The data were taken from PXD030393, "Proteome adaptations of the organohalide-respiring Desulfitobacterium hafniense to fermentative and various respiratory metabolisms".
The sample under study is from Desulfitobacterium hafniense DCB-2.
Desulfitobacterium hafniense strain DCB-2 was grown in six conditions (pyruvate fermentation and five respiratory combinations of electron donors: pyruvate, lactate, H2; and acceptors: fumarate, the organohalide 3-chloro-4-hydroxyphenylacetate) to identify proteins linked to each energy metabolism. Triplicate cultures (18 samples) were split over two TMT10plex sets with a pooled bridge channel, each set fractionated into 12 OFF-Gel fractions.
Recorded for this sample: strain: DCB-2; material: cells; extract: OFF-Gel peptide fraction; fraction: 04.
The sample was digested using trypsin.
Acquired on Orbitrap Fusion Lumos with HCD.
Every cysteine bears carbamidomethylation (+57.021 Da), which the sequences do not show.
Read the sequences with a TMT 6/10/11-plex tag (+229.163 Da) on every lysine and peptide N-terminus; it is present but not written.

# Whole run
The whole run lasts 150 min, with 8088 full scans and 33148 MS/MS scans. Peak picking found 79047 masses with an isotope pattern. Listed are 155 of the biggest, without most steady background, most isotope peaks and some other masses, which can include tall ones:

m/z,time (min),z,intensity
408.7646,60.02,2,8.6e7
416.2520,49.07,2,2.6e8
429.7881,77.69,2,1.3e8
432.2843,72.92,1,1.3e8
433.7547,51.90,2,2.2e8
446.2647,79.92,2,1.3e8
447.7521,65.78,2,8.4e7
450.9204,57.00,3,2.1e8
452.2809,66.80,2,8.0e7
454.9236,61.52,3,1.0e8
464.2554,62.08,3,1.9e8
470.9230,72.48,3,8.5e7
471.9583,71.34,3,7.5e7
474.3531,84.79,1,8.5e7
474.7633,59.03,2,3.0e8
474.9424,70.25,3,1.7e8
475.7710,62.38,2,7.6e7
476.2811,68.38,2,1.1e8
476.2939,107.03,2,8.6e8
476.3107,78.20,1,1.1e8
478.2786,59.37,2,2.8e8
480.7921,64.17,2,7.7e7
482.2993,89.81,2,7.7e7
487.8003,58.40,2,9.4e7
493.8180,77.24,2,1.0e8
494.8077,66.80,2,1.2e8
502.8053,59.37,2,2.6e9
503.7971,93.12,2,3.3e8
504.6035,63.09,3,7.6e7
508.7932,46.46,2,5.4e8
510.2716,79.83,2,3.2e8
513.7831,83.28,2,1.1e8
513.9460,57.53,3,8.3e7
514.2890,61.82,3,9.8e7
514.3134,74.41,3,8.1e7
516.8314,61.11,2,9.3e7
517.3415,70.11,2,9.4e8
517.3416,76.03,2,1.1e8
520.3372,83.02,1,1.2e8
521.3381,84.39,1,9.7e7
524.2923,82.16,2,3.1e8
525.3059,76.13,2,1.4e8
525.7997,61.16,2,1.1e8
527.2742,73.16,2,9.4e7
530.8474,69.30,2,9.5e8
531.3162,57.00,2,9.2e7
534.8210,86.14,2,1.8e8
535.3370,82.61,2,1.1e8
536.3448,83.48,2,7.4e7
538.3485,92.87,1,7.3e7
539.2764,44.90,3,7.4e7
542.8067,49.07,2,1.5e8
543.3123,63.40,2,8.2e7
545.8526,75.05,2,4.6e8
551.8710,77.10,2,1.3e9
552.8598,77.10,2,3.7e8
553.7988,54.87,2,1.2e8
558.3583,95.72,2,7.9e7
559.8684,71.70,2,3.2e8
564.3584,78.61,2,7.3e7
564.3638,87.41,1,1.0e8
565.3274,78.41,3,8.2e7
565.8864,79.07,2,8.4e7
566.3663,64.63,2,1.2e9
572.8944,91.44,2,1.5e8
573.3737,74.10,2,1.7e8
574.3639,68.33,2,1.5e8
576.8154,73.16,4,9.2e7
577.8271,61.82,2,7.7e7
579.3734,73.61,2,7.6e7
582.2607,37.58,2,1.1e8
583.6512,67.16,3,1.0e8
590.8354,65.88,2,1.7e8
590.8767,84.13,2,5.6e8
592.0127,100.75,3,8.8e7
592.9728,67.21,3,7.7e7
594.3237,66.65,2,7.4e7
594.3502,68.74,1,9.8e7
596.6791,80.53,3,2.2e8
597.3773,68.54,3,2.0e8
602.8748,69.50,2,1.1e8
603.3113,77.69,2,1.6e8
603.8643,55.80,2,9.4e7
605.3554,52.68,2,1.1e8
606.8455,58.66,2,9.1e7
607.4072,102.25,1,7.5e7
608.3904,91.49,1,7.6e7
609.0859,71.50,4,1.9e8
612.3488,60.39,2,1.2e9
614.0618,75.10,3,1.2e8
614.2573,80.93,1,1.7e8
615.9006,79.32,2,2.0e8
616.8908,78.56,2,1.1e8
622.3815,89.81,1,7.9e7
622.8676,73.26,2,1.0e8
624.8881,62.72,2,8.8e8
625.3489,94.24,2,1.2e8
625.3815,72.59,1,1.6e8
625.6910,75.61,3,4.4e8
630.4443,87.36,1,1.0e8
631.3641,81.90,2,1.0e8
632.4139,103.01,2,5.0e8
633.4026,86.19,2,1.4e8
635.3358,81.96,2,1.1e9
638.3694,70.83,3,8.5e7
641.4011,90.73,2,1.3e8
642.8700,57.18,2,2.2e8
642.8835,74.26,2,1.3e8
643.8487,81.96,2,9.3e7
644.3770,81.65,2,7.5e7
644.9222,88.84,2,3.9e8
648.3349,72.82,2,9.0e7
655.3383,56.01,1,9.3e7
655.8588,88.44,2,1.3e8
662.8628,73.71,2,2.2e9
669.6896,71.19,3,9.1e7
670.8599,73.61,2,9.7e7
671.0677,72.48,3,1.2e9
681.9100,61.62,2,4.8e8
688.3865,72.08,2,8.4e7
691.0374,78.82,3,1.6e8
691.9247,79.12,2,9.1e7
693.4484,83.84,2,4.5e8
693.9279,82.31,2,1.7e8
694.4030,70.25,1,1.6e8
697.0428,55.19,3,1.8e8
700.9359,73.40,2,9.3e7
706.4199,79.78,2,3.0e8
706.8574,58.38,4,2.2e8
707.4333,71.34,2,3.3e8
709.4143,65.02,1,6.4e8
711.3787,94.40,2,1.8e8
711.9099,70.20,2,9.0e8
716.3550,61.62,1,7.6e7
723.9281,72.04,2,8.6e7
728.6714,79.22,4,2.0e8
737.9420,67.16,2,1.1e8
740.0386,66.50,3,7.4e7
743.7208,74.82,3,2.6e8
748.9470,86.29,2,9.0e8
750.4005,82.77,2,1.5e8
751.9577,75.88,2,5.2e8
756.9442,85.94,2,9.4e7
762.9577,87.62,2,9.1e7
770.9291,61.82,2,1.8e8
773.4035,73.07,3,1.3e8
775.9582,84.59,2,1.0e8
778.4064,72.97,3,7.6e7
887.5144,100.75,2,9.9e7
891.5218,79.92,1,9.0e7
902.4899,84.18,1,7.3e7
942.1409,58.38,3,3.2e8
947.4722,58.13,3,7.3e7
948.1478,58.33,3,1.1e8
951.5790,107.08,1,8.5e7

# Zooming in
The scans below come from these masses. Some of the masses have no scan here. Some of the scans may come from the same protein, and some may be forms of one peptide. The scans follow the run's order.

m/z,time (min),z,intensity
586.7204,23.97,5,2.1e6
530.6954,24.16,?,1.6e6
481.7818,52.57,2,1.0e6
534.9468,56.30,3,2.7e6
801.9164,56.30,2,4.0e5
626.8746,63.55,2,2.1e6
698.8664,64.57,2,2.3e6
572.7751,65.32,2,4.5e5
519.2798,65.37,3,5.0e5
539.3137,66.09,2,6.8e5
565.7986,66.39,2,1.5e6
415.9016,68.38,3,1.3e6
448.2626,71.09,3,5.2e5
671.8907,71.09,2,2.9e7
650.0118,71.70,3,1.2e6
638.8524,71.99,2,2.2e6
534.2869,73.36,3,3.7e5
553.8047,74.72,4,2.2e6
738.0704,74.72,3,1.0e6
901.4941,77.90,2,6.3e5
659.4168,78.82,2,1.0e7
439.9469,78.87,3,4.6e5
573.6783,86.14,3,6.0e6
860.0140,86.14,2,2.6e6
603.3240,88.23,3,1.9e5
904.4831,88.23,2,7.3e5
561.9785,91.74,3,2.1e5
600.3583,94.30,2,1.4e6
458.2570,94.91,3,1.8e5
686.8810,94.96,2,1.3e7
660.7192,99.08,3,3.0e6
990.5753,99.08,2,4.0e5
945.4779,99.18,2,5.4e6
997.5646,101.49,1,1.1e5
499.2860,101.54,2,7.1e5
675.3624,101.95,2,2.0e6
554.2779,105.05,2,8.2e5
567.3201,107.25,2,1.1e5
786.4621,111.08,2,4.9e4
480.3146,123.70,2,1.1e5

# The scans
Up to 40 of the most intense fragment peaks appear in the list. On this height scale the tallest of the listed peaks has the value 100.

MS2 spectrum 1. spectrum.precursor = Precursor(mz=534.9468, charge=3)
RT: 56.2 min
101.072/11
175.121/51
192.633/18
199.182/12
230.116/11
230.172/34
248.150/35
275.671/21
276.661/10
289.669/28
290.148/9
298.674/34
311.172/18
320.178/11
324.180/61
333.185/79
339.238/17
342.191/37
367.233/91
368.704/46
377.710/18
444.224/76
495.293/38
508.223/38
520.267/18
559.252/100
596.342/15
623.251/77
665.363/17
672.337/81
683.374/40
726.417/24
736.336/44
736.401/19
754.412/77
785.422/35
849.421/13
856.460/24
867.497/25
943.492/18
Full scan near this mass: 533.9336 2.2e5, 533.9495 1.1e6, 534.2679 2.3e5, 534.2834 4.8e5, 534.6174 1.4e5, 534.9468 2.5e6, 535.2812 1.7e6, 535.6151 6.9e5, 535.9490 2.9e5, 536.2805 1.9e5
Likeliest peptide: HQTSALIDAM(+15.99)DR (0.99)
Annotated peaks:
- y5-CH4SO, 559.25
- b1, 367.23
- y6-CH4SO, 672.34
- b4-H2O²⁺, 333.19
- y5, 623.25
- b5, 754.41
- y4-CH4SO, 444.22
- y1, 175.12
- b5-H2O²⁺, 368.70
- y6, 736.34
- b4, 683.37
- y4, 508.22
- b2, 495.29
- b4²⁺, 342.19
- y7-CH4SO, 785.42
- b2²⁺, 248.15
- b3²⁺, 298.67
- cleaved tag, 230.17
- b3-H2O²⁺, 289.67
- b6, 867.50
- y8-CH4SO, 856.46
- a5, 726.42
- b5-H2O, 736.40
- b5²⁺, 377.71
- y9-CH4SO, 943.49
- b4-H2O, 665.36
- a1, 339.24
- b3, 596.34
- y7, 849.42
- internal QT, 230.12
- Q immonium, 101.07
- y2, 290.15

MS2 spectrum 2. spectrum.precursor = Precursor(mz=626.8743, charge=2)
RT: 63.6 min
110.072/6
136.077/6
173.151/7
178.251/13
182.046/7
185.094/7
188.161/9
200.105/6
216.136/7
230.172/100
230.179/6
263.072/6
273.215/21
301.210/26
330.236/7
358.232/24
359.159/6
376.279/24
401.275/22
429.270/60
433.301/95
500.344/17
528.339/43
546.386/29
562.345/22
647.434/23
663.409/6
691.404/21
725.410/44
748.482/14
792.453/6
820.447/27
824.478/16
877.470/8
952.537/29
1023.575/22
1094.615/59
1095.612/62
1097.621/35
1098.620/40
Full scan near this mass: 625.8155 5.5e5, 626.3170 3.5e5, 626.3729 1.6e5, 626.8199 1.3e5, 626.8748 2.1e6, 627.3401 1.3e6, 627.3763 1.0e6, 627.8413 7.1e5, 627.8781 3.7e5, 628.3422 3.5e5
Likeliest peptide: AGAVYEGK (0.99)
Annotated peaks:
- cleaved tag, 230.17
- y2, 433.30
- b3, 429.27
- y4, 725.41
- b4, 528.34
- y7, 952.54
- b6, 820.45
- b1, 301.21
- y1, 376.28
- b2, 358.23
- y3, 562.35
- a3, 401.28
- b5, 691.40
- a1, 273.22
- a4, 500.34
- y5, 824.48
- b7, 877.47
- a2, 330.24
- a6, 792.45
- Y immonium, 136.08
- a5, 663.41

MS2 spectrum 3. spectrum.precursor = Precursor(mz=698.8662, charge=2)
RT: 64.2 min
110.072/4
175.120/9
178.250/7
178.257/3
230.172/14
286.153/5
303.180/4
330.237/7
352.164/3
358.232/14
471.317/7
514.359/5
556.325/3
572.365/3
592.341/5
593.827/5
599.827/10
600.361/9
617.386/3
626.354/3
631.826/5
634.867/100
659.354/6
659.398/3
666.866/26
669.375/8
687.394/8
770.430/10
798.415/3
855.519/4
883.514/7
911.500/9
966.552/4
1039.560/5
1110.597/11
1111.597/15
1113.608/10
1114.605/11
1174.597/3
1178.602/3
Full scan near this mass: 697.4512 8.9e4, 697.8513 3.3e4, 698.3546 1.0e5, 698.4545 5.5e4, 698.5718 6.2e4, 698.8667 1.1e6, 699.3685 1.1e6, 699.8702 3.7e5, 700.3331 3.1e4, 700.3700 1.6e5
Likeliest peptide: QLESM(+15.99)LM(+15.99)QR (0.99)
Annotated peaks:
- precursor-CH4SO²⁺, 666.87
- b1, 358.23
- cleaved tag, 230.17
- b5-CH4SO, 770.43
- y1, 175.12
- b3, 600.36
- b4, 687.39
- a1, 330.24
- b2, 471.32
- b6-CH4SO, 883.51
- y2-NH3, 286.15
- y2, 303.18
- a3, 572.37
- a4, 659.40

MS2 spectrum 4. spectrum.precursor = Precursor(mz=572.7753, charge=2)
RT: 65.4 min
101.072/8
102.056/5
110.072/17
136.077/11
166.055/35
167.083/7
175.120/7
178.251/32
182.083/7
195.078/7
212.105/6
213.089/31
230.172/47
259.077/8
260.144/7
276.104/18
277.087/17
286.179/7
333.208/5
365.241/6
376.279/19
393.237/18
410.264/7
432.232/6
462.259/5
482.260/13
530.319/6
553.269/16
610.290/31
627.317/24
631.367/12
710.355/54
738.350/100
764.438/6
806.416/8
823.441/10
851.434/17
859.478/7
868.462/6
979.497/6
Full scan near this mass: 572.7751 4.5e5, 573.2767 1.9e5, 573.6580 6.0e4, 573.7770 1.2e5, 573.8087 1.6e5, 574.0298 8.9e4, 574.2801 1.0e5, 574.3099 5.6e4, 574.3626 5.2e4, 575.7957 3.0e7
Likeliest peptide: YCGQLQM(+15.99) (0.99)
Annotated peaks:
- b4, 738.35
- a4, 710.36
- cleaved tag, 230.17
- y1, 166.06
- b3, 610.29
- y2-H2O, 276.10
- b1, 393.24
- y2-NH3, 277.09
- b5, 851.43
- b2, 553.27
- Y immonium, 136.08
- a5, 823.44
- Q immonium, 101.07
- a1, 365.24
- b6, 979.50
- y1-CH4SO, 102.06

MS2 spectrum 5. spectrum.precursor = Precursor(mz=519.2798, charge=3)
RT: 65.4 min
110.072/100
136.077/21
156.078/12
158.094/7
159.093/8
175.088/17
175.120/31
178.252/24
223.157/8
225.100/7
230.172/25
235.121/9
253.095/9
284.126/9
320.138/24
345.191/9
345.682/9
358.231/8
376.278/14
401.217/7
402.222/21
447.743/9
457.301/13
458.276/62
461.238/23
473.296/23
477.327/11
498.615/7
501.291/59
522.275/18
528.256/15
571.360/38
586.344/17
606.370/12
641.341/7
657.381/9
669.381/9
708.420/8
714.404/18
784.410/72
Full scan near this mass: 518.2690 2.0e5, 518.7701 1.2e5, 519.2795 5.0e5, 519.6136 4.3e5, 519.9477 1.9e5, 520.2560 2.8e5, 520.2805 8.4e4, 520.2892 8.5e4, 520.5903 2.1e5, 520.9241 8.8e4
Likeliest peptide: N(+0.98)GVPADHIISM(+15.99)R (0.98)
Annotated peaks:
- H immonium, 110.07
- b6, 784.41
- y4-CH4SO, 458.28
- b3, 501.29
- y5-CH4SO, 571.36
- y1, 175.12
- cleaved tag, 230.17
- a3, 473.30
- b7²⁺, 461.24
- b2, 402.22
- y4, 522.28
- y3-CH4SO, 345.19
- internal PAD, 284.13
- b5, 669.38
- internal DH, 253.10
- y6-CH4SO, 708.42
- internal DH-CO, 225.10
- y1-NH3, 158.09

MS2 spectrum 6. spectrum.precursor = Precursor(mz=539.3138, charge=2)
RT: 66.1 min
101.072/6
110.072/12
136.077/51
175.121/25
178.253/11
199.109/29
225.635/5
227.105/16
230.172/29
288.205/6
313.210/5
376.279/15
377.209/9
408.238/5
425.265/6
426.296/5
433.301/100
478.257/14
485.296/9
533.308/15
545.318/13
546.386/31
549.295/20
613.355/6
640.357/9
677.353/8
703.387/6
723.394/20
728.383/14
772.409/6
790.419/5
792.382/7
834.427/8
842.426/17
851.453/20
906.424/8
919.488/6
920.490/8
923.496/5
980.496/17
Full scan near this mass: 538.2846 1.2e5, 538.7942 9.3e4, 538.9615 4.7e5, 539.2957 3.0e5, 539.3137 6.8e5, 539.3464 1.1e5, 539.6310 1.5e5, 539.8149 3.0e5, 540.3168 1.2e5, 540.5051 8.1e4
Likeliest peptide: SLDASSLR (0.70)
Annotated peaks:
- cleaved tag, 230.17
- y1, 175.12
- y5, 533.31
- b3, 545.32
- b5, 703.39
- y2, 288.21
- b6-H2O, 772.41
- b6, 790.42

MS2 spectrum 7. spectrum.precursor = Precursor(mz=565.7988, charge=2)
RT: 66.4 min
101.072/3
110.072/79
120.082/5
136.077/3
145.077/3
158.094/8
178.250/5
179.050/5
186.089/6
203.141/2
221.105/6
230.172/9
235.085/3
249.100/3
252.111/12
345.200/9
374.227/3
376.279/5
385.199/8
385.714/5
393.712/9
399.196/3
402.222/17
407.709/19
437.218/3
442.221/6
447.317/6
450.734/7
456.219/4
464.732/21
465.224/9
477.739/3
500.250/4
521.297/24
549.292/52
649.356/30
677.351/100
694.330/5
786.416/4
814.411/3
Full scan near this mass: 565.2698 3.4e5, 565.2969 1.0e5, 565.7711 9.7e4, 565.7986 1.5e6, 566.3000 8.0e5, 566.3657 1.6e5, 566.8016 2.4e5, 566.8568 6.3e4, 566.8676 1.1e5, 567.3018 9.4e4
Likeliest peptide: DGFQHNAL (0.99)
Annotated peaks:
- b4, 677.35
- H immonium, 110.07
- b3, 549.29
- a4, 649.36
- a3, 521.30
- b6²⁺, 464.73
- b5²⁺, 407.71
- b2, 402.22
- internal HN, 252.11
- b1, 345.20
- cleaved tag, 230.17
- internal NA-CO, 158.09
- internal NA, 186.09
- F immonium, 120.08
- b7²⁺, 500.25
- b6-NH3²⁺, 456.22
- a5, 786.42
- y4-NH3, 437.22
- b5, 814.41
- b5-NH3²⁺, 399.20
- Q immonium, 101.07
- a2, 374.23
- y2, 203.14

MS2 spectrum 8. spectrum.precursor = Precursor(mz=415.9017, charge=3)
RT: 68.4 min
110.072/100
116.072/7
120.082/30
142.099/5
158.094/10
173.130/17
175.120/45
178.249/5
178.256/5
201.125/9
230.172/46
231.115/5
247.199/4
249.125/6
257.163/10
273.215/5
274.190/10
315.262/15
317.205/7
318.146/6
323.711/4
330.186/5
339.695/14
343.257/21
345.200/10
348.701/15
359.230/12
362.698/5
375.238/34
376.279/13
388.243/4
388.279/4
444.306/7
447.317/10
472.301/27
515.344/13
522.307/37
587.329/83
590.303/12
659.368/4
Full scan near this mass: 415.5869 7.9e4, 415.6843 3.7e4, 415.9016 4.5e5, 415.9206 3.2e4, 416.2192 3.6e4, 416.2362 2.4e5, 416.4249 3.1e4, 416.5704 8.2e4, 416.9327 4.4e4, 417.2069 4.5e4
Likeliest peptide: IEDHFTVR (0.99)
Annotated peaks:
- H immonium, 110.07
- b3, 587.33
- cleaved tag, 230.17
- y1, 175.12
- y4, 522.31
- y3, 375.24
- F immonium, 120.08
- b2, 472.30
- b1, 343.26
- internal TV-CO, 173.13
- a1, 315.26
- y2, 274.19
- y2-NH3, 257.16
- y1-NH3, 158.09
- internal TV, 201.13
- a2, 444.31
- internal FT, 249.13
- internal FT-H2O, 231.12
- b4²⁺, 362.70
- y5²⁺, 330.19
- y5, 659.37

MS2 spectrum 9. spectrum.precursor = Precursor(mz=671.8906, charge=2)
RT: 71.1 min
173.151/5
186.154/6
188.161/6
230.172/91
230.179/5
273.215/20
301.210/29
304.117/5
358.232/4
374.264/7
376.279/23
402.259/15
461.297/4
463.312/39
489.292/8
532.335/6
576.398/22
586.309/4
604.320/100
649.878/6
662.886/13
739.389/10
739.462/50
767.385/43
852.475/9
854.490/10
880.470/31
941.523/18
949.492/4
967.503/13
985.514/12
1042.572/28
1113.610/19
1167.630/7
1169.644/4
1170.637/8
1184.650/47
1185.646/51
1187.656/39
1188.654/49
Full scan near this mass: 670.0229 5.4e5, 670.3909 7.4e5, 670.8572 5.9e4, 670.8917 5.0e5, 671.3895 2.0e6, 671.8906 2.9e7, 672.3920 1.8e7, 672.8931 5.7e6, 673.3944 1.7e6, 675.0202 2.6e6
Likeliest peptide: ATSDYLSK (0.99)
Annotated peaks:
- b4, 604.32
- cleaved tag, 230.17
- y4, 739.46
- b5, 767.39
- y2, 463.31
- b6, 880.47
- b1, 301.21
- y7, 1042.57
- y1, 376.28
- y3, 576.40
- a1, 273.22
- y6, 941.52
- b2, 402.26
- b7, 967.50
- precursor-H2O²⁺, 662.89
- y5, 854.49
- a5, 739.39
- a6, 852.48
- b3, 489.29
- a2, 374.26
- internal TSD, 304.12
- a3, 461.30
- b4-H2O, 586.31
- b7-H2O, 949.49

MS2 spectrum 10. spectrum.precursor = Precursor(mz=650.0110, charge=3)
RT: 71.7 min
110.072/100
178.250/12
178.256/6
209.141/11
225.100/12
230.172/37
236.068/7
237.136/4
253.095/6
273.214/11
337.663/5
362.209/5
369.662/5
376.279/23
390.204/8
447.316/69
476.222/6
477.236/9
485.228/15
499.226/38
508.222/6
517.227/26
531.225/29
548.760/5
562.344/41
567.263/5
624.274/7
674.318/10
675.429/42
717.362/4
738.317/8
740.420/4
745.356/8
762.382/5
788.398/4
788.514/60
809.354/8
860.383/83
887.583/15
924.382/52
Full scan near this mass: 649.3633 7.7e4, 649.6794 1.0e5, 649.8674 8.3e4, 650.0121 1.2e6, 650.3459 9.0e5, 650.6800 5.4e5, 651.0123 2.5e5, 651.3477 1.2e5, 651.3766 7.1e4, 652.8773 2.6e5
Likeliest peptide: CSM(+15.99)NADHVLLDAK (0.99)
Annotated peaks:
- H immonium, 110.07
- b6-CH4SO, 860.38
- y2, 447.32
- y5, 788.51
- b6, 924.38
- y4, 675.43
- y3, 562.34
- cleaved tag, 230.17
- b7²⁺, 531.23
- y1, 376.28
- y6, 887.58
- internal DH-CO, 225.10
- internal HV-CO, 209.14
- b4-CH4SO, 674.32
- b2, 477.24
- b5, 809.35
- b5-CH4SO, 745.36
- b4, 738.32
- b1, 390.20
- b3, 624.27
- internal DH, 253.10
- a1, 362.21
- internal HV, 237.14

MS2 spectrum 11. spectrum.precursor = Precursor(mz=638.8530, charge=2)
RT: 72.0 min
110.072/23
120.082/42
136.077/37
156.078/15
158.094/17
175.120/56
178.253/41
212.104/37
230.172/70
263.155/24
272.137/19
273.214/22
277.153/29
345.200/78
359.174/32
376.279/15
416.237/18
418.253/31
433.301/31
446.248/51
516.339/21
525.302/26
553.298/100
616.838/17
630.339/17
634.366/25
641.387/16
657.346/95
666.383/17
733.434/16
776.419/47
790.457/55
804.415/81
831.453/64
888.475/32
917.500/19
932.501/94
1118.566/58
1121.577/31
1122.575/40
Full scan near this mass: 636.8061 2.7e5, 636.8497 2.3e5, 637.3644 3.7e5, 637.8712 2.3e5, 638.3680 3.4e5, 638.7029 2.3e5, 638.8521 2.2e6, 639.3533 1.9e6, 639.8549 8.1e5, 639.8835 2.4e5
Likeliest peptide: DTPNFIANR (0.99)
Annotated peaks:
- b4, 657.35
- y8, 932.50
- b5, 804.42
- b1, 345.20
- cleaved tag, 230.17
- y7, 831.45
- y1, 175.12
- b2, 446.25
- a5, 776.42
- F immonium, 120.08
- internal PN, 212.10
- internal PNF, 359.17
- a2, 418.25
- y2-NH3, 272.14
- b6, 917.50
- y1-NH3, 158.09
- precursor-NH3²⁺, 630.34

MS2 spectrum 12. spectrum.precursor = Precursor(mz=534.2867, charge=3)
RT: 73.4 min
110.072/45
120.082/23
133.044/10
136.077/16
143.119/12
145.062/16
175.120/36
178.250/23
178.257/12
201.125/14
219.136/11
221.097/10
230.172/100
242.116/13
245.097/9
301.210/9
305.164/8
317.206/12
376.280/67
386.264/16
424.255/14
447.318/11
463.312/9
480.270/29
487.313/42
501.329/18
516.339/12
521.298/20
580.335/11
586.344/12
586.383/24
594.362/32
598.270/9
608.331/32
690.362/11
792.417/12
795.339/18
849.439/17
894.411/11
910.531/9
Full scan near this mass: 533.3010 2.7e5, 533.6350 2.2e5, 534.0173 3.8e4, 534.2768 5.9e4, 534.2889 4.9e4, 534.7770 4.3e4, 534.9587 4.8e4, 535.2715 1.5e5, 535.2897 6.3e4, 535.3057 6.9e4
Likeliest peptide: HGIGIVDM(+31.99)VENR (0.40)
Annotated peaks:
- cleaved tag, 230.17
- H immonium, 110.07
- y1, 175.12
- b4, 594.36
- y6, 795.34
- b2, 424.26
- y7, 894.41

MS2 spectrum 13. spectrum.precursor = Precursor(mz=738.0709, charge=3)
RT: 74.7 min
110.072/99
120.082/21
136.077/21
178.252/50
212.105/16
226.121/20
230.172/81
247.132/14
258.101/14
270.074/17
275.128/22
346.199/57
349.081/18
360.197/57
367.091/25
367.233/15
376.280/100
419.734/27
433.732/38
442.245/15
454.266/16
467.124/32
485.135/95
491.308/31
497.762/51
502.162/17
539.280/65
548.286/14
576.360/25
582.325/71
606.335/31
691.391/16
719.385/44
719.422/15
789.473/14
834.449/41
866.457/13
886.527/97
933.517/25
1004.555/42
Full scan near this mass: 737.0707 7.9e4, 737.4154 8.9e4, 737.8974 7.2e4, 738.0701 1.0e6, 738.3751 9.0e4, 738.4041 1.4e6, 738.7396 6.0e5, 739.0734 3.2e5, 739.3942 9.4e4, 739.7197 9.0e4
Likeliest peptide: HSQHFQTIAVDIDDK (0.99)
Annotated peaks:
- y1, 376.28
- H immonium, 110.07
- cleaved tag, 230.17
- b3, 582.33
- b7-H2O²⁺, 539.28
- b4²⁺, 360.20
- b6²⁺, 497.76
- b4, 719.39
- y7, 1004.56
- y5, 834.45
- b5²⁺, 433.73
- y3, 606.34
- y2, 491.31
- y6, 933.52
- F immonium, 120.08
- a4, 691.39
- b2, 454.27
- b1, 367.23
- y4, 719.42
- b7²⁺, 548.29
- b5, 866.46

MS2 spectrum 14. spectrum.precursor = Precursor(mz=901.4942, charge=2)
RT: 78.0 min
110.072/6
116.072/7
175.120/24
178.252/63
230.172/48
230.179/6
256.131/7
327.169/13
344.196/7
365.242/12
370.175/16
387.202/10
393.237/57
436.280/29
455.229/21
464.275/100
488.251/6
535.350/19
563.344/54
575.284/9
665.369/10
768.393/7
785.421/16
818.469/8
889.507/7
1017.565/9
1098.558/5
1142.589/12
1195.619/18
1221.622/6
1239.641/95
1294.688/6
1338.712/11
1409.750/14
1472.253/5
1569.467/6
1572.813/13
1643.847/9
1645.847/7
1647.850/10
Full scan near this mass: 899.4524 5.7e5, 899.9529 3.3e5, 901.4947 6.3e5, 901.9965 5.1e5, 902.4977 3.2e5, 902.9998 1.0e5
Likeliest peptide: YAVPGTAQPLSTPDR (0.99)
Annotated peaks:
- b2, 464.28
- y12, 1239.64
- b1, 393.24
- b3, 563.34
- cleaved tag, 230.17
- a2, 436.28
- y1, 175.12
- internal PGTAQ, 455.23
- a3, 535.35
- y3-NH3, 370.18
- y7, 785.42
- y14, 1409.75
- internal PGTA, 327.17
- y11, 1142.59
- a1, 365.24
- y13, 1338.71
- y3, 387.20
- b8, 1017.57
- y5, 575.28
- b6, 818.47
- internal PGT, 256.13
- b7, 889.51
- y7-NH3, 768.39
- y4, 488.25

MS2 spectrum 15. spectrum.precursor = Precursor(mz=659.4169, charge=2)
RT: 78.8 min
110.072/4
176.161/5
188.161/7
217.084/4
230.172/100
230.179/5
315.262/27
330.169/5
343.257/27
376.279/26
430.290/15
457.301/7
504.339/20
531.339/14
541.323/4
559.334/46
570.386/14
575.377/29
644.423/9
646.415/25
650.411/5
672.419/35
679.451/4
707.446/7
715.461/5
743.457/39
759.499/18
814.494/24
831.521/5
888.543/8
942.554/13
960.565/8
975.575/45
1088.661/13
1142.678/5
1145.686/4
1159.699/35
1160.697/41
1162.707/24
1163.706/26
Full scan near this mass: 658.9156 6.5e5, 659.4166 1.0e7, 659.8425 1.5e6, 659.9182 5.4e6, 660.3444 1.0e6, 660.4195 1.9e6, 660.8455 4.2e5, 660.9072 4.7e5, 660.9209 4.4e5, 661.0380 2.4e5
Likeliest peptide: ISELAAQK (0.99)
Annotated peaks:
- cleaved tag, 230.17
- b3, 559.33
- y7, 975.58
- b5, 743.46
- b4, 672.42
- y3, 575.38
- a1, 315.26
- b1, 343.26
- y1, 376.28
- y4, 646.42
- b6, 814.49
- y2, 504.34
- y5, 759.50
- b2, 430.29
- a3, 531.34
- b7, 942.55
- a4, 644.42
- y6, 888.54
- a5, 715.46
- precursor-H2O²⁺, 650.41
- internal SEL, 330.17
- b3-H2O, 541.32
- internal SE, 217.08

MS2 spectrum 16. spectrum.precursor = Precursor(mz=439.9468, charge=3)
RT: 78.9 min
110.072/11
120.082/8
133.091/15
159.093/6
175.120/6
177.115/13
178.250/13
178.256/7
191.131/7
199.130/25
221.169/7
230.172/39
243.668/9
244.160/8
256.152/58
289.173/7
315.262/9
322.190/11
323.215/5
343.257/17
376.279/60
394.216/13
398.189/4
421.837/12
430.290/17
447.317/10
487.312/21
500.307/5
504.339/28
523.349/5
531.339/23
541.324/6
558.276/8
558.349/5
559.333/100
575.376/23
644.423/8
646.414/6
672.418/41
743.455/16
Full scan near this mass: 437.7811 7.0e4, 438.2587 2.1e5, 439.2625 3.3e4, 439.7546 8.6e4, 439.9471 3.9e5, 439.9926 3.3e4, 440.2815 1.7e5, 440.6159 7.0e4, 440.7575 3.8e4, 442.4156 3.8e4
The same neutral mass as scan 15, at another charge and at about the same time. Shared peaks include that scan's b2, b3, b4, b5, y1, y2, y3 and y4.
Likeliest peptide: ISELAAQK (0.99)
Annotated peaks:
- b3, 559.33
- y1, 376.28
- b4, 672.42
- cleaved tag, 230.17
- y2, 504.34
- a3, 531.34
- y3, 575.38
- y2-NH3, 487.31
- b1, 343.26
- b2, 430.29
- b5, 743.46
- a1, 315.26
- a4, 644.42
- y2-NH3²⁺, 244.16
- y4, 646.41
- b3-H2O, 541.32
- y3-NH3, 558.35

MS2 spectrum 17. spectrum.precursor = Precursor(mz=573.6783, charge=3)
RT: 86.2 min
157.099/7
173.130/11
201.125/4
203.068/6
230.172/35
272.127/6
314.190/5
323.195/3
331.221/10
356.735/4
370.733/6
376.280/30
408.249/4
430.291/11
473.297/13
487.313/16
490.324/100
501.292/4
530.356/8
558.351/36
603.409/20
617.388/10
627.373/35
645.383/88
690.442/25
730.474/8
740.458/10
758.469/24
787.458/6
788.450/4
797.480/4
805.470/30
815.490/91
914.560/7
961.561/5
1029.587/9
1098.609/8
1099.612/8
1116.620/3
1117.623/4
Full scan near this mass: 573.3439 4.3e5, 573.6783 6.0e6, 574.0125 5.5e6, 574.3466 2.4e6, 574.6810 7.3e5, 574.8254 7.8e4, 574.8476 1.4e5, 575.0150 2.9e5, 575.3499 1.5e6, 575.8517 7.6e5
Likeliest peptide: TVGASLGVDSLNK (0.99)
Annotated peaks:
- y2, 490.32
- b7, 815.49
- b5, 645.38
- b4, 558.35
- b5-H2O, 627.37
- cleaved tag, 230.17
- y5, 805.47
- y1, 376.28
- y4, 690.44
- b6, 758.47
- y3, 603.41
- b3, 487.31
- y2-NH3, 473.30
- internal SL-CO, 173.13
- b2, 430.29
- b1, 331.22
- b6-H2O, 740.46
- a5, 617.39
- b9, 1029.59
- b10-H2O iso1, 1099.61
- b10-H2O, 1098.61
- a4, 530.36
- a6, 730.47
- b8, 914.56
- internal VG, 157.10
- internal DS, 203.07
- y5-H2O, 787.46
- internal GVD, 272.13
- y7, 961.56
- y5-NH3, 788.45
- b7-H2O, 797.48
- b10 iso1, 1117.62
- internal SL, 201.13
- b10, 1116.62

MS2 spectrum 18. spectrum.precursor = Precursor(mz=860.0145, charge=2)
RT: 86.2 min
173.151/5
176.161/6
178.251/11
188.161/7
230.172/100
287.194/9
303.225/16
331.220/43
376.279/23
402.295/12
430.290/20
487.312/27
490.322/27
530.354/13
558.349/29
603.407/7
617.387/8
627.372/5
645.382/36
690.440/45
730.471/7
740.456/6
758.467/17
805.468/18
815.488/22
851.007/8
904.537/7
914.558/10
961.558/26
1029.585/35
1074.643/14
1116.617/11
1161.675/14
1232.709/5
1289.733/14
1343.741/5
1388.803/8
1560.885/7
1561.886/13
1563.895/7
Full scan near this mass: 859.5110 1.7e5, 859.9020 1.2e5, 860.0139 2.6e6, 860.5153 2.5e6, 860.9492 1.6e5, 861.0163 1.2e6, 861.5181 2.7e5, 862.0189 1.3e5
Same neutral mass as scan 17, at another charge and at about the same time. The peaks in common include scan 17's b9, b10, y1, y2, y3, y4, y5 and y7.
Likeliest peptide: TVGASLGVDSLNK (0.99)
Annotated peaks:
- cleaved tag, 230.17
- y4, 690.44
- b1, 331.22
- b5, 645.38
- b9, 1029.59
- b4, 558.35
- y2, 490.32
- b3, 487.31
- y7, 961.56
- y1, 376.28
- b7, 815.49
- b2, 430.29
- y5, 805.47
- b6, 758.47
- a1, 303.23
- y11, 1289.73
- y9, 1161.68
- y8, 1074.64
- a4, 530.35
- a2, 402.30
- b10, 1116.62
- b8, 914.56
- a5, 617.39
- y12, 1388.80
- precursor-H2O²⁺, 851.01
- y6, 904.54
- y3, 603.41
- a6, 730.47
- b6-H2O, 740.46
- b12, 1343.74
- b5-H2O, 627.37
- y10, 1232.71

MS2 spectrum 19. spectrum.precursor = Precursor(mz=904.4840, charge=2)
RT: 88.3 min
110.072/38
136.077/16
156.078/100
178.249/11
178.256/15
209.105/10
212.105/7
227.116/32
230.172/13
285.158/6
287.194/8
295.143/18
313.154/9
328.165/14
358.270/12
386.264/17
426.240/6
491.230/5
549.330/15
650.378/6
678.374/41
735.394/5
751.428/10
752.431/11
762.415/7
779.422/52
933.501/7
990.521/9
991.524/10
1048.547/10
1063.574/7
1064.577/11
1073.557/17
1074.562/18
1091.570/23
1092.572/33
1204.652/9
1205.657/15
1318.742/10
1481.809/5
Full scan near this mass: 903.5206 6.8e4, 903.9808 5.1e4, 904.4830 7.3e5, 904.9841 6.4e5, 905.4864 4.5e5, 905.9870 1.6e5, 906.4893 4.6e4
Likeliest peptide: GVYETPGGTILYTAH (0.99)
Annotated peaks:
- y1, 156.08
- b5, 779.42
- b4, 678.37
- H immonium, 110.07
- y2, 227.12
- b9, 1091.57
- b9-H2O iso1, 1074.56
- b2, 386.26
- b9-H2O, 1073.56
- Y immonium, 136.08
- b3, 549.33
- y3, 328.17
- cleaved tag, 230.17
- a2, 358.27
- b8 iso1, 991.52
- a5, 751.43
- y2-H2O, 209.11
- internal TPGG, 313.15
- b10, 1204.65
- b8, 990.52
- b1, 287.19
- a9, 1063.57
- internal PGG, 212.11
- b7, 933.50
- a4, 650.38
- internal PGGTI, 426.24
- y4, 491.23

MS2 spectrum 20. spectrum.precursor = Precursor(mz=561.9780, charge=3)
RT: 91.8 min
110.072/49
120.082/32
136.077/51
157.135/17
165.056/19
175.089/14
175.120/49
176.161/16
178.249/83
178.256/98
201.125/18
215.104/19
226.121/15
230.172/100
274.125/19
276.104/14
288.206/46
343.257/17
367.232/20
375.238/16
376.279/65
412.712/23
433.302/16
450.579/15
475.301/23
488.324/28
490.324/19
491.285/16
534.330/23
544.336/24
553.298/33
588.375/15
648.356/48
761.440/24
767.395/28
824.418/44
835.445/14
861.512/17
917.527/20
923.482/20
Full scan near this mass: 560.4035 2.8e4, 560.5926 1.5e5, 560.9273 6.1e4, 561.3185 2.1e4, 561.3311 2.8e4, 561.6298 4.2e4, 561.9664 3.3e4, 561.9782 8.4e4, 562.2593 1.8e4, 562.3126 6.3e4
Likeliest peptide: HGEVDGVLCLISR (0.99)
Annotated peaks:
- cleaved tag, 230.17
- y1, 175.12
- H immonium, 110.07
- y5, 648.36
- b6, 824.42
- b3, 553.30
- b5, 767.40
- y4, 488.32
- y6, 761.44
- b6²⁺, 412.71
- b1, 367.23
- y8, 917.53
- b7, 923.48
- y3, 375.24

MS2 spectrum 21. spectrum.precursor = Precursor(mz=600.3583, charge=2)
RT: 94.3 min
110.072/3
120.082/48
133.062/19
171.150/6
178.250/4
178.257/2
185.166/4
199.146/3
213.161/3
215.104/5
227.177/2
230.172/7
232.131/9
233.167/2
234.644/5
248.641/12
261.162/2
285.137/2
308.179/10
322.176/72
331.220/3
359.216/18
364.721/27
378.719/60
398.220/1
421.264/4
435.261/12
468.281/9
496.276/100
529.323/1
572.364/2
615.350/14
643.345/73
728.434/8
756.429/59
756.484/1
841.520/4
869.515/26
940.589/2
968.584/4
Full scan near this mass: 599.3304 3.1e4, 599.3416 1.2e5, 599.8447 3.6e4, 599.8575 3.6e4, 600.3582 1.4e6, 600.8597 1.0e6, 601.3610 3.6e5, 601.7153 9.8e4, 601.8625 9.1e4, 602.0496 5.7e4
Likeliest peptide: EHFLLVVN (0.99)
Annotated peaks:
- b2, 496.28
- b3, 643.35
- b4²⁺, 378.72
- b4, 756.43
- F immonium, 120.08
- b5, 869.52
- y1, 133.06
- b1, 359.22
- a3, 615.35
- b5²⁺, 435.26
- a2, 468.28
- y2, 232.13
- a4, 728.43
- cleaved tag, 230.17
- internal VV-CO, 171.15
- y2-NH3, 215.10
- a5, 841.52
- b6, 968.58
- internal LV-CO, 185.17
- H immonium, 110.07
- internal VV, 199.15
- a1, 331.22
- internal LV, 213.16
- internal LL, 227.18
- internal FL, 261.16
- internal FL-CO, 233.17
- internal HF, 285.14
- a6, 940.59
- internal HFL, 398.22

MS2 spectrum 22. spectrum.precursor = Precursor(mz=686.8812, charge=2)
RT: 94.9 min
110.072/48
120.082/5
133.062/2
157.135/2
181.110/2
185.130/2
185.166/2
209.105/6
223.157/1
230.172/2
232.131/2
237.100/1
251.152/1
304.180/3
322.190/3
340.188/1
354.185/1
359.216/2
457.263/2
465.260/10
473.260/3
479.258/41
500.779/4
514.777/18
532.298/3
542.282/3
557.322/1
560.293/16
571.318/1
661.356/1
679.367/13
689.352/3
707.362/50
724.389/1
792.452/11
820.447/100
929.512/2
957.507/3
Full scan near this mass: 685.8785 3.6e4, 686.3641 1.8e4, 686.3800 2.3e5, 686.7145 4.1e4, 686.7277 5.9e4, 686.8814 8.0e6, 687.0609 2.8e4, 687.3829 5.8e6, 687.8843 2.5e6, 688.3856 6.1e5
Likeliest peptide: ENSFLHALVN (0.99)
Annotated peaks:
- b5, 820.45
- b4, 707.36
- H immonium, 110.07
- b6²⁺, 479.26
- b7²⁺, 514.78
- b3, 560.29
- a4, 679.37
- a5, 792.45
- internal HA, 209.11
- F immonium, 120.08
- b4-H2O, 689.35
- a3, 532.30
- b2, 473.26
- internal LHA, 322.19
- b6, 957.51
- b3-H2O, 542.28
- internal HA-CO, 181.11
- cleaved tag, 230.17
- b1, 359.22
- internal AL, 185.13
- y1, 133.06
- y2, 232.13
- a6, 929.51
- internal AL-CO, 157.14
- internal LH-CO, 223.16
- b8²⁺, 571.32
- internal LH, 251.15

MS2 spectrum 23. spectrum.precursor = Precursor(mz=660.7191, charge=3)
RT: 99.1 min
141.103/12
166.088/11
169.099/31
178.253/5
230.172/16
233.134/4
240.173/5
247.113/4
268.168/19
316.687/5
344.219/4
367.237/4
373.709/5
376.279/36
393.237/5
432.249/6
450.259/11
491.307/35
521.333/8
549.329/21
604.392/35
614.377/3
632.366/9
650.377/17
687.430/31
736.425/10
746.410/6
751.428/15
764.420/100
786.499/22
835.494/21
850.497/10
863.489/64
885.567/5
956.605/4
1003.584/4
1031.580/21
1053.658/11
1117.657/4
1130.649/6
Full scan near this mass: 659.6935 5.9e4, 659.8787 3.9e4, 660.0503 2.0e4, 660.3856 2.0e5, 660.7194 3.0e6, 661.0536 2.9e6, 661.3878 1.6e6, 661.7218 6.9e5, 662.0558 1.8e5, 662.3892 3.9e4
Likeliest peptide: YGVTNVPAVVM(+15.99)LDK (0.99)
Annotated peaks:
- b5, 764.42
- b6, 863.49
- y1, 376.28
- y3, 604.39
- y2, 491.31
- y4-CH4SO, 687.43
- internal PA, 169.10
- y5-CH4SO, 786.50
- b3, 549.33
- b8, 1031.58
- a6, 835.49
- internal VPA, 268.17
- b4, 650.38
- cleaved tag, 230.17
- y4, 751.43
- internal PA-CO, 141.10
- b2, 450.26
- y8-CH4SO, 1053.66
- a5, 736.43
- y5, 850.50
- b4-H2O, 632.37
- a3, 521.33
- b5-H2O, 746.41
- b9, 1130.65
- b2-H2O, 432.25
- y6-CH4SO, 885.57
- b1, 393.24
- internal VM(+15.99), 247.11
- internal VPAV, 367.24
- y8, 1117.66
- y7-CH4SO, 956.61
- y7-NH3, 1003.58

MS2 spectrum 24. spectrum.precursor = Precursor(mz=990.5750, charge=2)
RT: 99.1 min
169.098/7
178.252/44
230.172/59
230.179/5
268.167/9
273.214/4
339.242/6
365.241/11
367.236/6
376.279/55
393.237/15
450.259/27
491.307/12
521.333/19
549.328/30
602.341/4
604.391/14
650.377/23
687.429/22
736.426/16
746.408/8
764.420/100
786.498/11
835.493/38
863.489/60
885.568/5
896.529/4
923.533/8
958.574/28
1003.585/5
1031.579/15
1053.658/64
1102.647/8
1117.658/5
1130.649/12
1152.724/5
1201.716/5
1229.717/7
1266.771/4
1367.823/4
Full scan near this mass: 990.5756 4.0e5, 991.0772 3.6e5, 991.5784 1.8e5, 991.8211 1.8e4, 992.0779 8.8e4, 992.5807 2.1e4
Same neutral mass as scan 23, at another charge and at about the same time. The peaks in common include that scan's b5, b6, b8, b9, y1, y2, y3 and y8.
Likeliest peptide: YGVTNVPAVVM(+15.99)LDK (0.99)
Annotated peaks:
- b5, 764.42
- y8-CH4SO, 1053.66
- b6, 863.49
- cleaved tag, 230.17
- y1, 376.28
- a6, 835.49
- b3, 549.33
- precursor-CH4SO²⁺, 958.57
- b2, 450.26
- b4, 650.38
- y4-CH4SO, 687.43
- a3, 521.33
- a5, 736.43
- b1, 393.24
- b8, 1031.58
- y3, 604.39
- y2, 491.31
- b9, 1130.65
- y5-CH4SO, 786.50
- a1, 365.24
- internal VPA, 268.17
- a9, 1102.65
- b5-H2O, 746.41
- b10, 1229.72
- internal PA, 169.10
- internal VPAV, 367.24
- y8, 1117.66
- a10, 1201.72
- y7-NH3, 1003.59
- y9-CH4SO, 1152.72
- y6-CH4SO, 885.57
- y11-CH4SO, 1367.82
- y10-CH4SO, 1266.77

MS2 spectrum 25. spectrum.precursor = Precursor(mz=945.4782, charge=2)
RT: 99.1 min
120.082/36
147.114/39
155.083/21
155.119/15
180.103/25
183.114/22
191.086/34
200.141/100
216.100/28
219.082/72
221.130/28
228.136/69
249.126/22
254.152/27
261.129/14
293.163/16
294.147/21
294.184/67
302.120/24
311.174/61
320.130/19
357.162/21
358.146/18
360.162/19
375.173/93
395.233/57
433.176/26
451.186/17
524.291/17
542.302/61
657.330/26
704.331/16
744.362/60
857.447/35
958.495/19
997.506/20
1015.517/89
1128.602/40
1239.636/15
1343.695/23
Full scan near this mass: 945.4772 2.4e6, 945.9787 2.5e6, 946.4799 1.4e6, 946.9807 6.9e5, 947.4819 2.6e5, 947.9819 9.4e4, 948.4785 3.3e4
Likeliest peptide: unknown

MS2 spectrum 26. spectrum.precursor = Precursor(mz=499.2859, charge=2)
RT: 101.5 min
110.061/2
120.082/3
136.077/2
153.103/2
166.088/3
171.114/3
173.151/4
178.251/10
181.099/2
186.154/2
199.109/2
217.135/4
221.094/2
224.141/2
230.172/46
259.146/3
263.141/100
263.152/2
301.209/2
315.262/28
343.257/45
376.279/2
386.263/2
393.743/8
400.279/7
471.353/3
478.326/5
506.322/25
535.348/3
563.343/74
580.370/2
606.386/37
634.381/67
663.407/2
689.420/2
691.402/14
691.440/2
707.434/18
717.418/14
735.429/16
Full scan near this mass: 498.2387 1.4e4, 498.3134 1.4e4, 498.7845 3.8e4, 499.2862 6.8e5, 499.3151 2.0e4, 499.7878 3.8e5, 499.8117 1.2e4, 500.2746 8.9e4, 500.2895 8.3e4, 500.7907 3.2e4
Likeliest peptide: IYGATPF (0.98)
Annotated peaks:
- y2, 263.14
- b3, 563.34
- b4, 634.38
- cleaved tag, 230.17
- b1, 343.26
- a4, 606.39
- a1, 315.26
- b2, 506.32
- a5, 707.43
- b5, 735.43
- b5-H2O, 717.42
- a2, 478.33
- F immonium, 120.08
- y1, 166.09
- internal TP-CO, 171.11
- a3, 535.35
- Y immonium, 136.08
- internal TP-H2O, 181.10
- internal YG, 221.09
- internal TP, 199.11

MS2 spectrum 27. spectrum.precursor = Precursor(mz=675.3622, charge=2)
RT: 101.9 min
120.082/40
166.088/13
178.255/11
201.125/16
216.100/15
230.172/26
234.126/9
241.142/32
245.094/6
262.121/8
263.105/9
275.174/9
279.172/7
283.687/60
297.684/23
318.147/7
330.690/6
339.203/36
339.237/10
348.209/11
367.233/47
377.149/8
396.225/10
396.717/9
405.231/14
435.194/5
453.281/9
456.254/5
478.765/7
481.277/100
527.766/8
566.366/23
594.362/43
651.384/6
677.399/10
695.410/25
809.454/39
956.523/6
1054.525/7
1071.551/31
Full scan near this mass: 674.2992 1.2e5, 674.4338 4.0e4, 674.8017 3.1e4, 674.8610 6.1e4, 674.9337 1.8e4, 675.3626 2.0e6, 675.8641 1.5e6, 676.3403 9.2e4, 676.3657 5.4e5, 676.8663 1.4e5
Likeliest peptide: HNITNFDLF (0.99)
Annotated peaks:
- b2, 481.28
- b1, 367.23
- b3, 594.36
- F immonium, 120.08
- b5, 809.45
- b4-H2O²⁺, 339.20
- b7, 1071.55
- cleaved tag, 230.17
- b4, 695.41
- a3, 566.37
- internal TN, 216.10
- b5²⁺, 405.23
- y1, 166.09
- b4²⁺, 348.21
- b5-H2O²⁺, 396.23
- b4-H2O, 677.40
- a1, 339.24
- a2, 453.28
- b5-NH3²⁺, 396.72
- internal FD, 263.11
- internal NF-CO, 234.13
- internal NF, 262.12
- internal NFD, 377.15
- b7-NH3²⁺, 527.77
- b6²⁺, 478.77
- y2, 279.17
- b7-NH3, 1054.53
- b6, 956.52

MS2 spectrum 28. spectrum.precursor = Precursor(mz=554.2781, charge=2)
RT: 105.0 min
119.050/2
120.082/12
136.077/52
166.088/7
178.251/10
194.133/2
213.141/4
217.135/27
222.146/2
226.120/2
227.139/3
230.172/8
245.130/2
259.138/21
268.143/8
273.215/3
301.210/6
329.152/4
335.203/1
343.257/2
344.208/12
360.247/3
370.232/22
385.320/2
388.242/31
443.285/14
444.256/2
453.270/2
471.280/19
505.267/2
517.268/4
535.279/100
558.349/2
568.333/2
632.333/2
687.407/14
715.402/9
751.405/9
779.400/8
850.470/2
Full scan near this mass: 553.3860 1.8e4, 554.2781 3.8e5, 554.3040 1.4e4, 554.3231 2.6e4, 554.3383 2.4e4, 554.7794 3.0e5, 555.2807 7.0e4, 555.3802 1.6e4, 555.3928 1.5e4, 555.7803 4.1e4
Likeliest peptide: ASM(+15.99)PFYF (0.99)
Annotated peaks:
- b3, 535.28
- Y immonium, 136.08
- b2, 388.24
- internal PF-CO, 217.14
- b2-H2O, 370.23
- b3-CH4SO, 471.28
- F immonium, 120.08
- b5-CH4SO, 715.40
- a5, 751.41
- b5, 779.40
- cleaved tag, 230.17
- y1, 166.09
- b1, 301.21
- b3-H2O, 517.27
- y2, 329.15
- a1, 273.22
- a2, 360.25
- internal PF, 245.13
- b4-CH4SO, 568.33
- b4, 632.33

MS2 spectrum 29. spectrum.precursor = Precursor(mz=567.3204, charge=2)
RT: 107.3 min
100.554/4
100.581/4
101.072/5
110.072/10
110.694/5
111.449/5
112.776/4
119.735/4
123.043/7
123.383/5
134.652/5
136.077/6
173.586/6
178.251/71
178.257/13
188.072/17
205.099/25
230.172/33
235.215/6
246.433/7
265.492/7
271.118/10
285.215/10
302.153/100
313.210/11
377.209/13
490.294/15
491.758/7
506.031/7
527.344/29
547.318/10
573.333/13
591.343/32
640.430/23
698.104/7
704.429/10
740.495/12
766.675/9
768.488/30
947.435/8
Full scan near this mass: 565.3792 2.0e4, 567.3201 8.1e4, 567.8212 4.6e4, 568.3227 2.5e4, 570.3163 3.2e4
Likeliest peptide: M(+15.99)LTIQPW (0.99)
Annotated peaks:
- y2, 302.15
- cleaved tag, 230.17
- b3, 591.34
- b5-CH4SO, 768.49
- b3-CH4SO, 527.34
- y1, 205.10
- b4-CH4SO, 640.43
- b2, 490.29
- b3-H2O, 573.33
- b1, 377.21
- b4, 704.43
- Q immonium, 101.07

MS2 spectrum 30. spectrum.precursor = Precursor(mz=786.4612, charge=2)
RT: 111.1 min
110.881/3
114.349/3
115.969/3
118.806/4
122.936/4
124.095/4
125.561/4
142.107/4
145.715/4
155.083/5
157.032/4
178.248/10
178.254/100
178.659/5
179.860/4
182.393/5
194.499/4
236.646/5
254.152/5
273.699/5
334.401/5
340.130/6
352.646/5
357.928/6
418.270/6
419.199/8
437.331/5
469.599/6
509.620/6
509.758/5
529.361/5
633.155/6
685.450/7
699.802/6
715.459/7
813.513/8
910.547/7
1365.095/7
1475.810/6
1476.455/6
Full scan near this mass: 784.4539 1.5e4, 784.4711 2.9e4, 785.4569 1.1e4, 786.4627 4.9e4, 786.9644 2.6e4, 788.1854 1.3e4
Likeliest peptide: no reliable match

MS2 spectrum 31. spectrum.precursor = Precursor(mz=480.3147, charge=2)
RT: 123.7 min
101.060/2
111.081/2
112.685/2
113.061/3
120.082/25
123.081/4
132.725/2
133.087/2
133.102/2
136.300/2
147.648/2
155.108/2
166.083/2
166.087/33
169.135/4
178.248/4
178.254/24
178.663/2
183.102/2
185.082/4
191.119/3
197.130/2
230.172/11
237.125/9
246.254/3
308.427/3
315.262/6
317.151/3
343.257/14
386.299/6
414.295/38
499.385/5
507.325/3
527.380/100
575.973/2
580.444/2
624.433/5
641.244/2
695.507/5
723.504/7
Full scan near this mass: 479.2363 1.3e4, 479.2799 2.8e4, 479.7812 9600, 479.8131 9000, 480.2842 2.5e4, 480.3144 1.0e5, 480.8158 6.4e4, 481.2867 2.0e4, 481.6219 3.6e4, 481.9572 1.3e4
Likeliest peptide: IALPVAF (0.98)
Annotated peaks:
- b3, 527.38
- b2, 414.30
- y1, 166.09
- F immonium, 120.08
- b1, 343.26
- cleaved tag, 230.17
- y2, 237.13
- b5, 723.50
- a1, 315.26
- a2, 386.30
- b4, 624.43
- a3, 499.39
- a5, 695.51
- internal PV-CO, 169.14
- internal PV, 197.13

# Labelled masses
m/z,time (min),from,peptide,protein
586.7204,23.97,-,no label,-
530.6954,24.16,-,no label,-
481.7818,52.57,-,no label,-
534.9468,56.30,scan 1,HQTSALIDAM(+15.99)DR,uvrC
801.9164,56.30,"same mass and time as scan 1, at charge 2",HQTSALIDAM(+15.99)DR,uvrC
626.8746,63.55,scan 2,AGAVYEGK,argG
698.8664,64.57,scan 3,QLESM(+15.99)LM(+15.99)QR,secY
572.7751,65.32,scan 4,YCGQLQM(+15.99),"KRT9 of Homo sapiens (or a close relative), a contaminant"
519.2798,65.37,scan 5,N(+0.98)GVPADHIISM(+15.99)R,ATPase (B8G0D2)
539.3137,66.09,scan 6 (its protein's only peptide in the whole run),SLDASSLR (uncertain),"Flagellar basal body rod protein FlgB (B8FTN9), if the peptide is right (rests on one peptide)"
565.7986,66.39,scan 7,DGFQHNAL,NAD-dependent epimerase/dehydratase (B8FVR4)
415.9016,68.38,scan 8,IEDHFTVR,Trk system potassium uptake protein TrkA (B8FYK7)
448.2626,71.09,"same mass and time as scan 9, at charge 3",ATSDYLSK,secY
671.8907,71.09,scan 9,ATSDYLSK,secY
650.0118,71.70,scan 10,CSM(+15.99)NADHVLLDAK,3-hydroxyacyl-CoA dehydrogenase NAD-binding (B8FWN5)
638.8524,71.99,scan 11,DTPNFIANR,3-hydroxyacyl-CoA dehydrogenase NAD-binding (B8FWN5)
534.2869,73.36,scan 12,HGIGIVDM(+31.99)VENR (only a guess),"argG, if the peptide is right"
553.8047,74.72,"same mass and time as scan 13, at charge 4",HSQHFQTIAVDIDDK,NAD-dependent epimerase/dehydratase (B8FVR4)
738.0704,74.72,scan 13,HSQHFQTIAVDIDDK,NAD-dependent epimerase/dehydratase (B8FVR4)
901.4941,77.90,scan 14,YAVPGTAQPLSTPDR,argR
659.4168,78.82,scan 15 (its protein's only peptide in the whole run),ISELAAQK,HesB/YadR/YfhF-family protein (B8G1I0) (rests on one peptide)
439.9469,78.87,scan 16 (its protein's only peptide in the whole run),ISELAAQK,HesB/YadR/YfhF-family protein (B8G1I0) (rests on one peptide)
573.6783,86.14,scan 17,TVGASLGVDSLNK,secD
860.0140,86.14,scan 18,TVGASLGVDSLNK,secD
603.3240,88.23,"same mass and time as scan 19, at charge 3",GVYETPGGTILYTAH,argG
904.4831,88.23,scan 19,GVYETPGGTILYTAH,argG
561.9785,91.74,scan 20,HGEVDGVLCLISR,gcvT
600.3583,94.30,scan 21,EHFLLVVN,gcvT
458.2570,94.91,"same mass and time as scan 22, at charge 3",ENSFLHALVN,Cobyrinic acid ac-diamide synthase (B8FXA4)
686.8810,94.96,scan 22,ENSFLHALVN,Cobyrinic acid ac-diamide synthase (B8FXA4)
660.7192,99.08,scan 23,YGVTNVPAVVM(+15.99)LDK,FAD-dependent pyridine nucleotide-disulphide oxidoreductase (B8FX28)
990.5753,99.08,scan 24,YGVTNVPAVVM(+15.99)LDK,FAD-dependent pyridine nucleotide-disulphide oxidoreductase (B8FX28)
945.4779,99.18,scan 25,no label,-
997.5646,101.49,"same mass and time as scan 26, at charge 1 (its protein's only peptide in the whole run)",IYGATPF,Uncharacterized protein (B8FWL5) (rests on one peptide)
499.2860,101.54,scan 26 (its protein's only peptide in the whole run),IYGATPF,Uncharacterized protein (B8FWL5) (rests on one peptide)
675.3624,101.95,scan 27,HNITNFDLF,ATPase (B8G0D2)
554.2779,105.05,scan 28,ASM(+15.99)PFYF,secD
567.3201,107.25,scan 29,M(+15.99)LTIQPW,frr
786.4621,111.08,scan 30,no label,-
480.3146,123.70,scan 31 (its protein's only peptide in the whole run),IALPVAF,Adenine DNA glycosylase (B8FVN1) (rests on one peptide)

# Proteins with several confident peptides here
- Scans 2 and 19: 2 peptides of Argininosuccinate synthase (argG, B8FWX2). These scans cover residues 77-84 and 269-283 of its 401 residues. Scan 12 may belong here too.
- Scans 3 and 9: 2 peptides of Protein translocase subunit SecY (secY, B8G1Y6). These scans cover residues 355-362 and 414-422 of its 429 residues.
- Scans 5 and 27: 2 peptides of ATPase (Dhaf_4874, B8G0D2). These scans cover residues 45-56 and 205-213 of its 399 residues.
- Scans 7 and 13: 2 peptides of NAD-dependent epimerase/dehydratase (Dhaf_4463, B8FVR4). These scans cover residues 25-39 and 78-85 of its 285 residues.
- Scans 10 and 11: 2 peptides of 3-hydroxyacyl-CoA dehydrogenase NAD-binding (Dhaf_4532, B8FWN5). These scans cover residues 202-210 and 677-689 of its 795 residues.
- Scans 17, 18 and 28: 2 peptides of Multifunctional fusion protein (secD, B8FQU8). These scans cover residues 228-240 and 433-439 of its 735 residues.
- Scans 20 and 21: 2 peptides of Aminomethyltransferase (gcvT, B8FT33). These scans cover residues 108-115 and 176-188 of its 365 residues.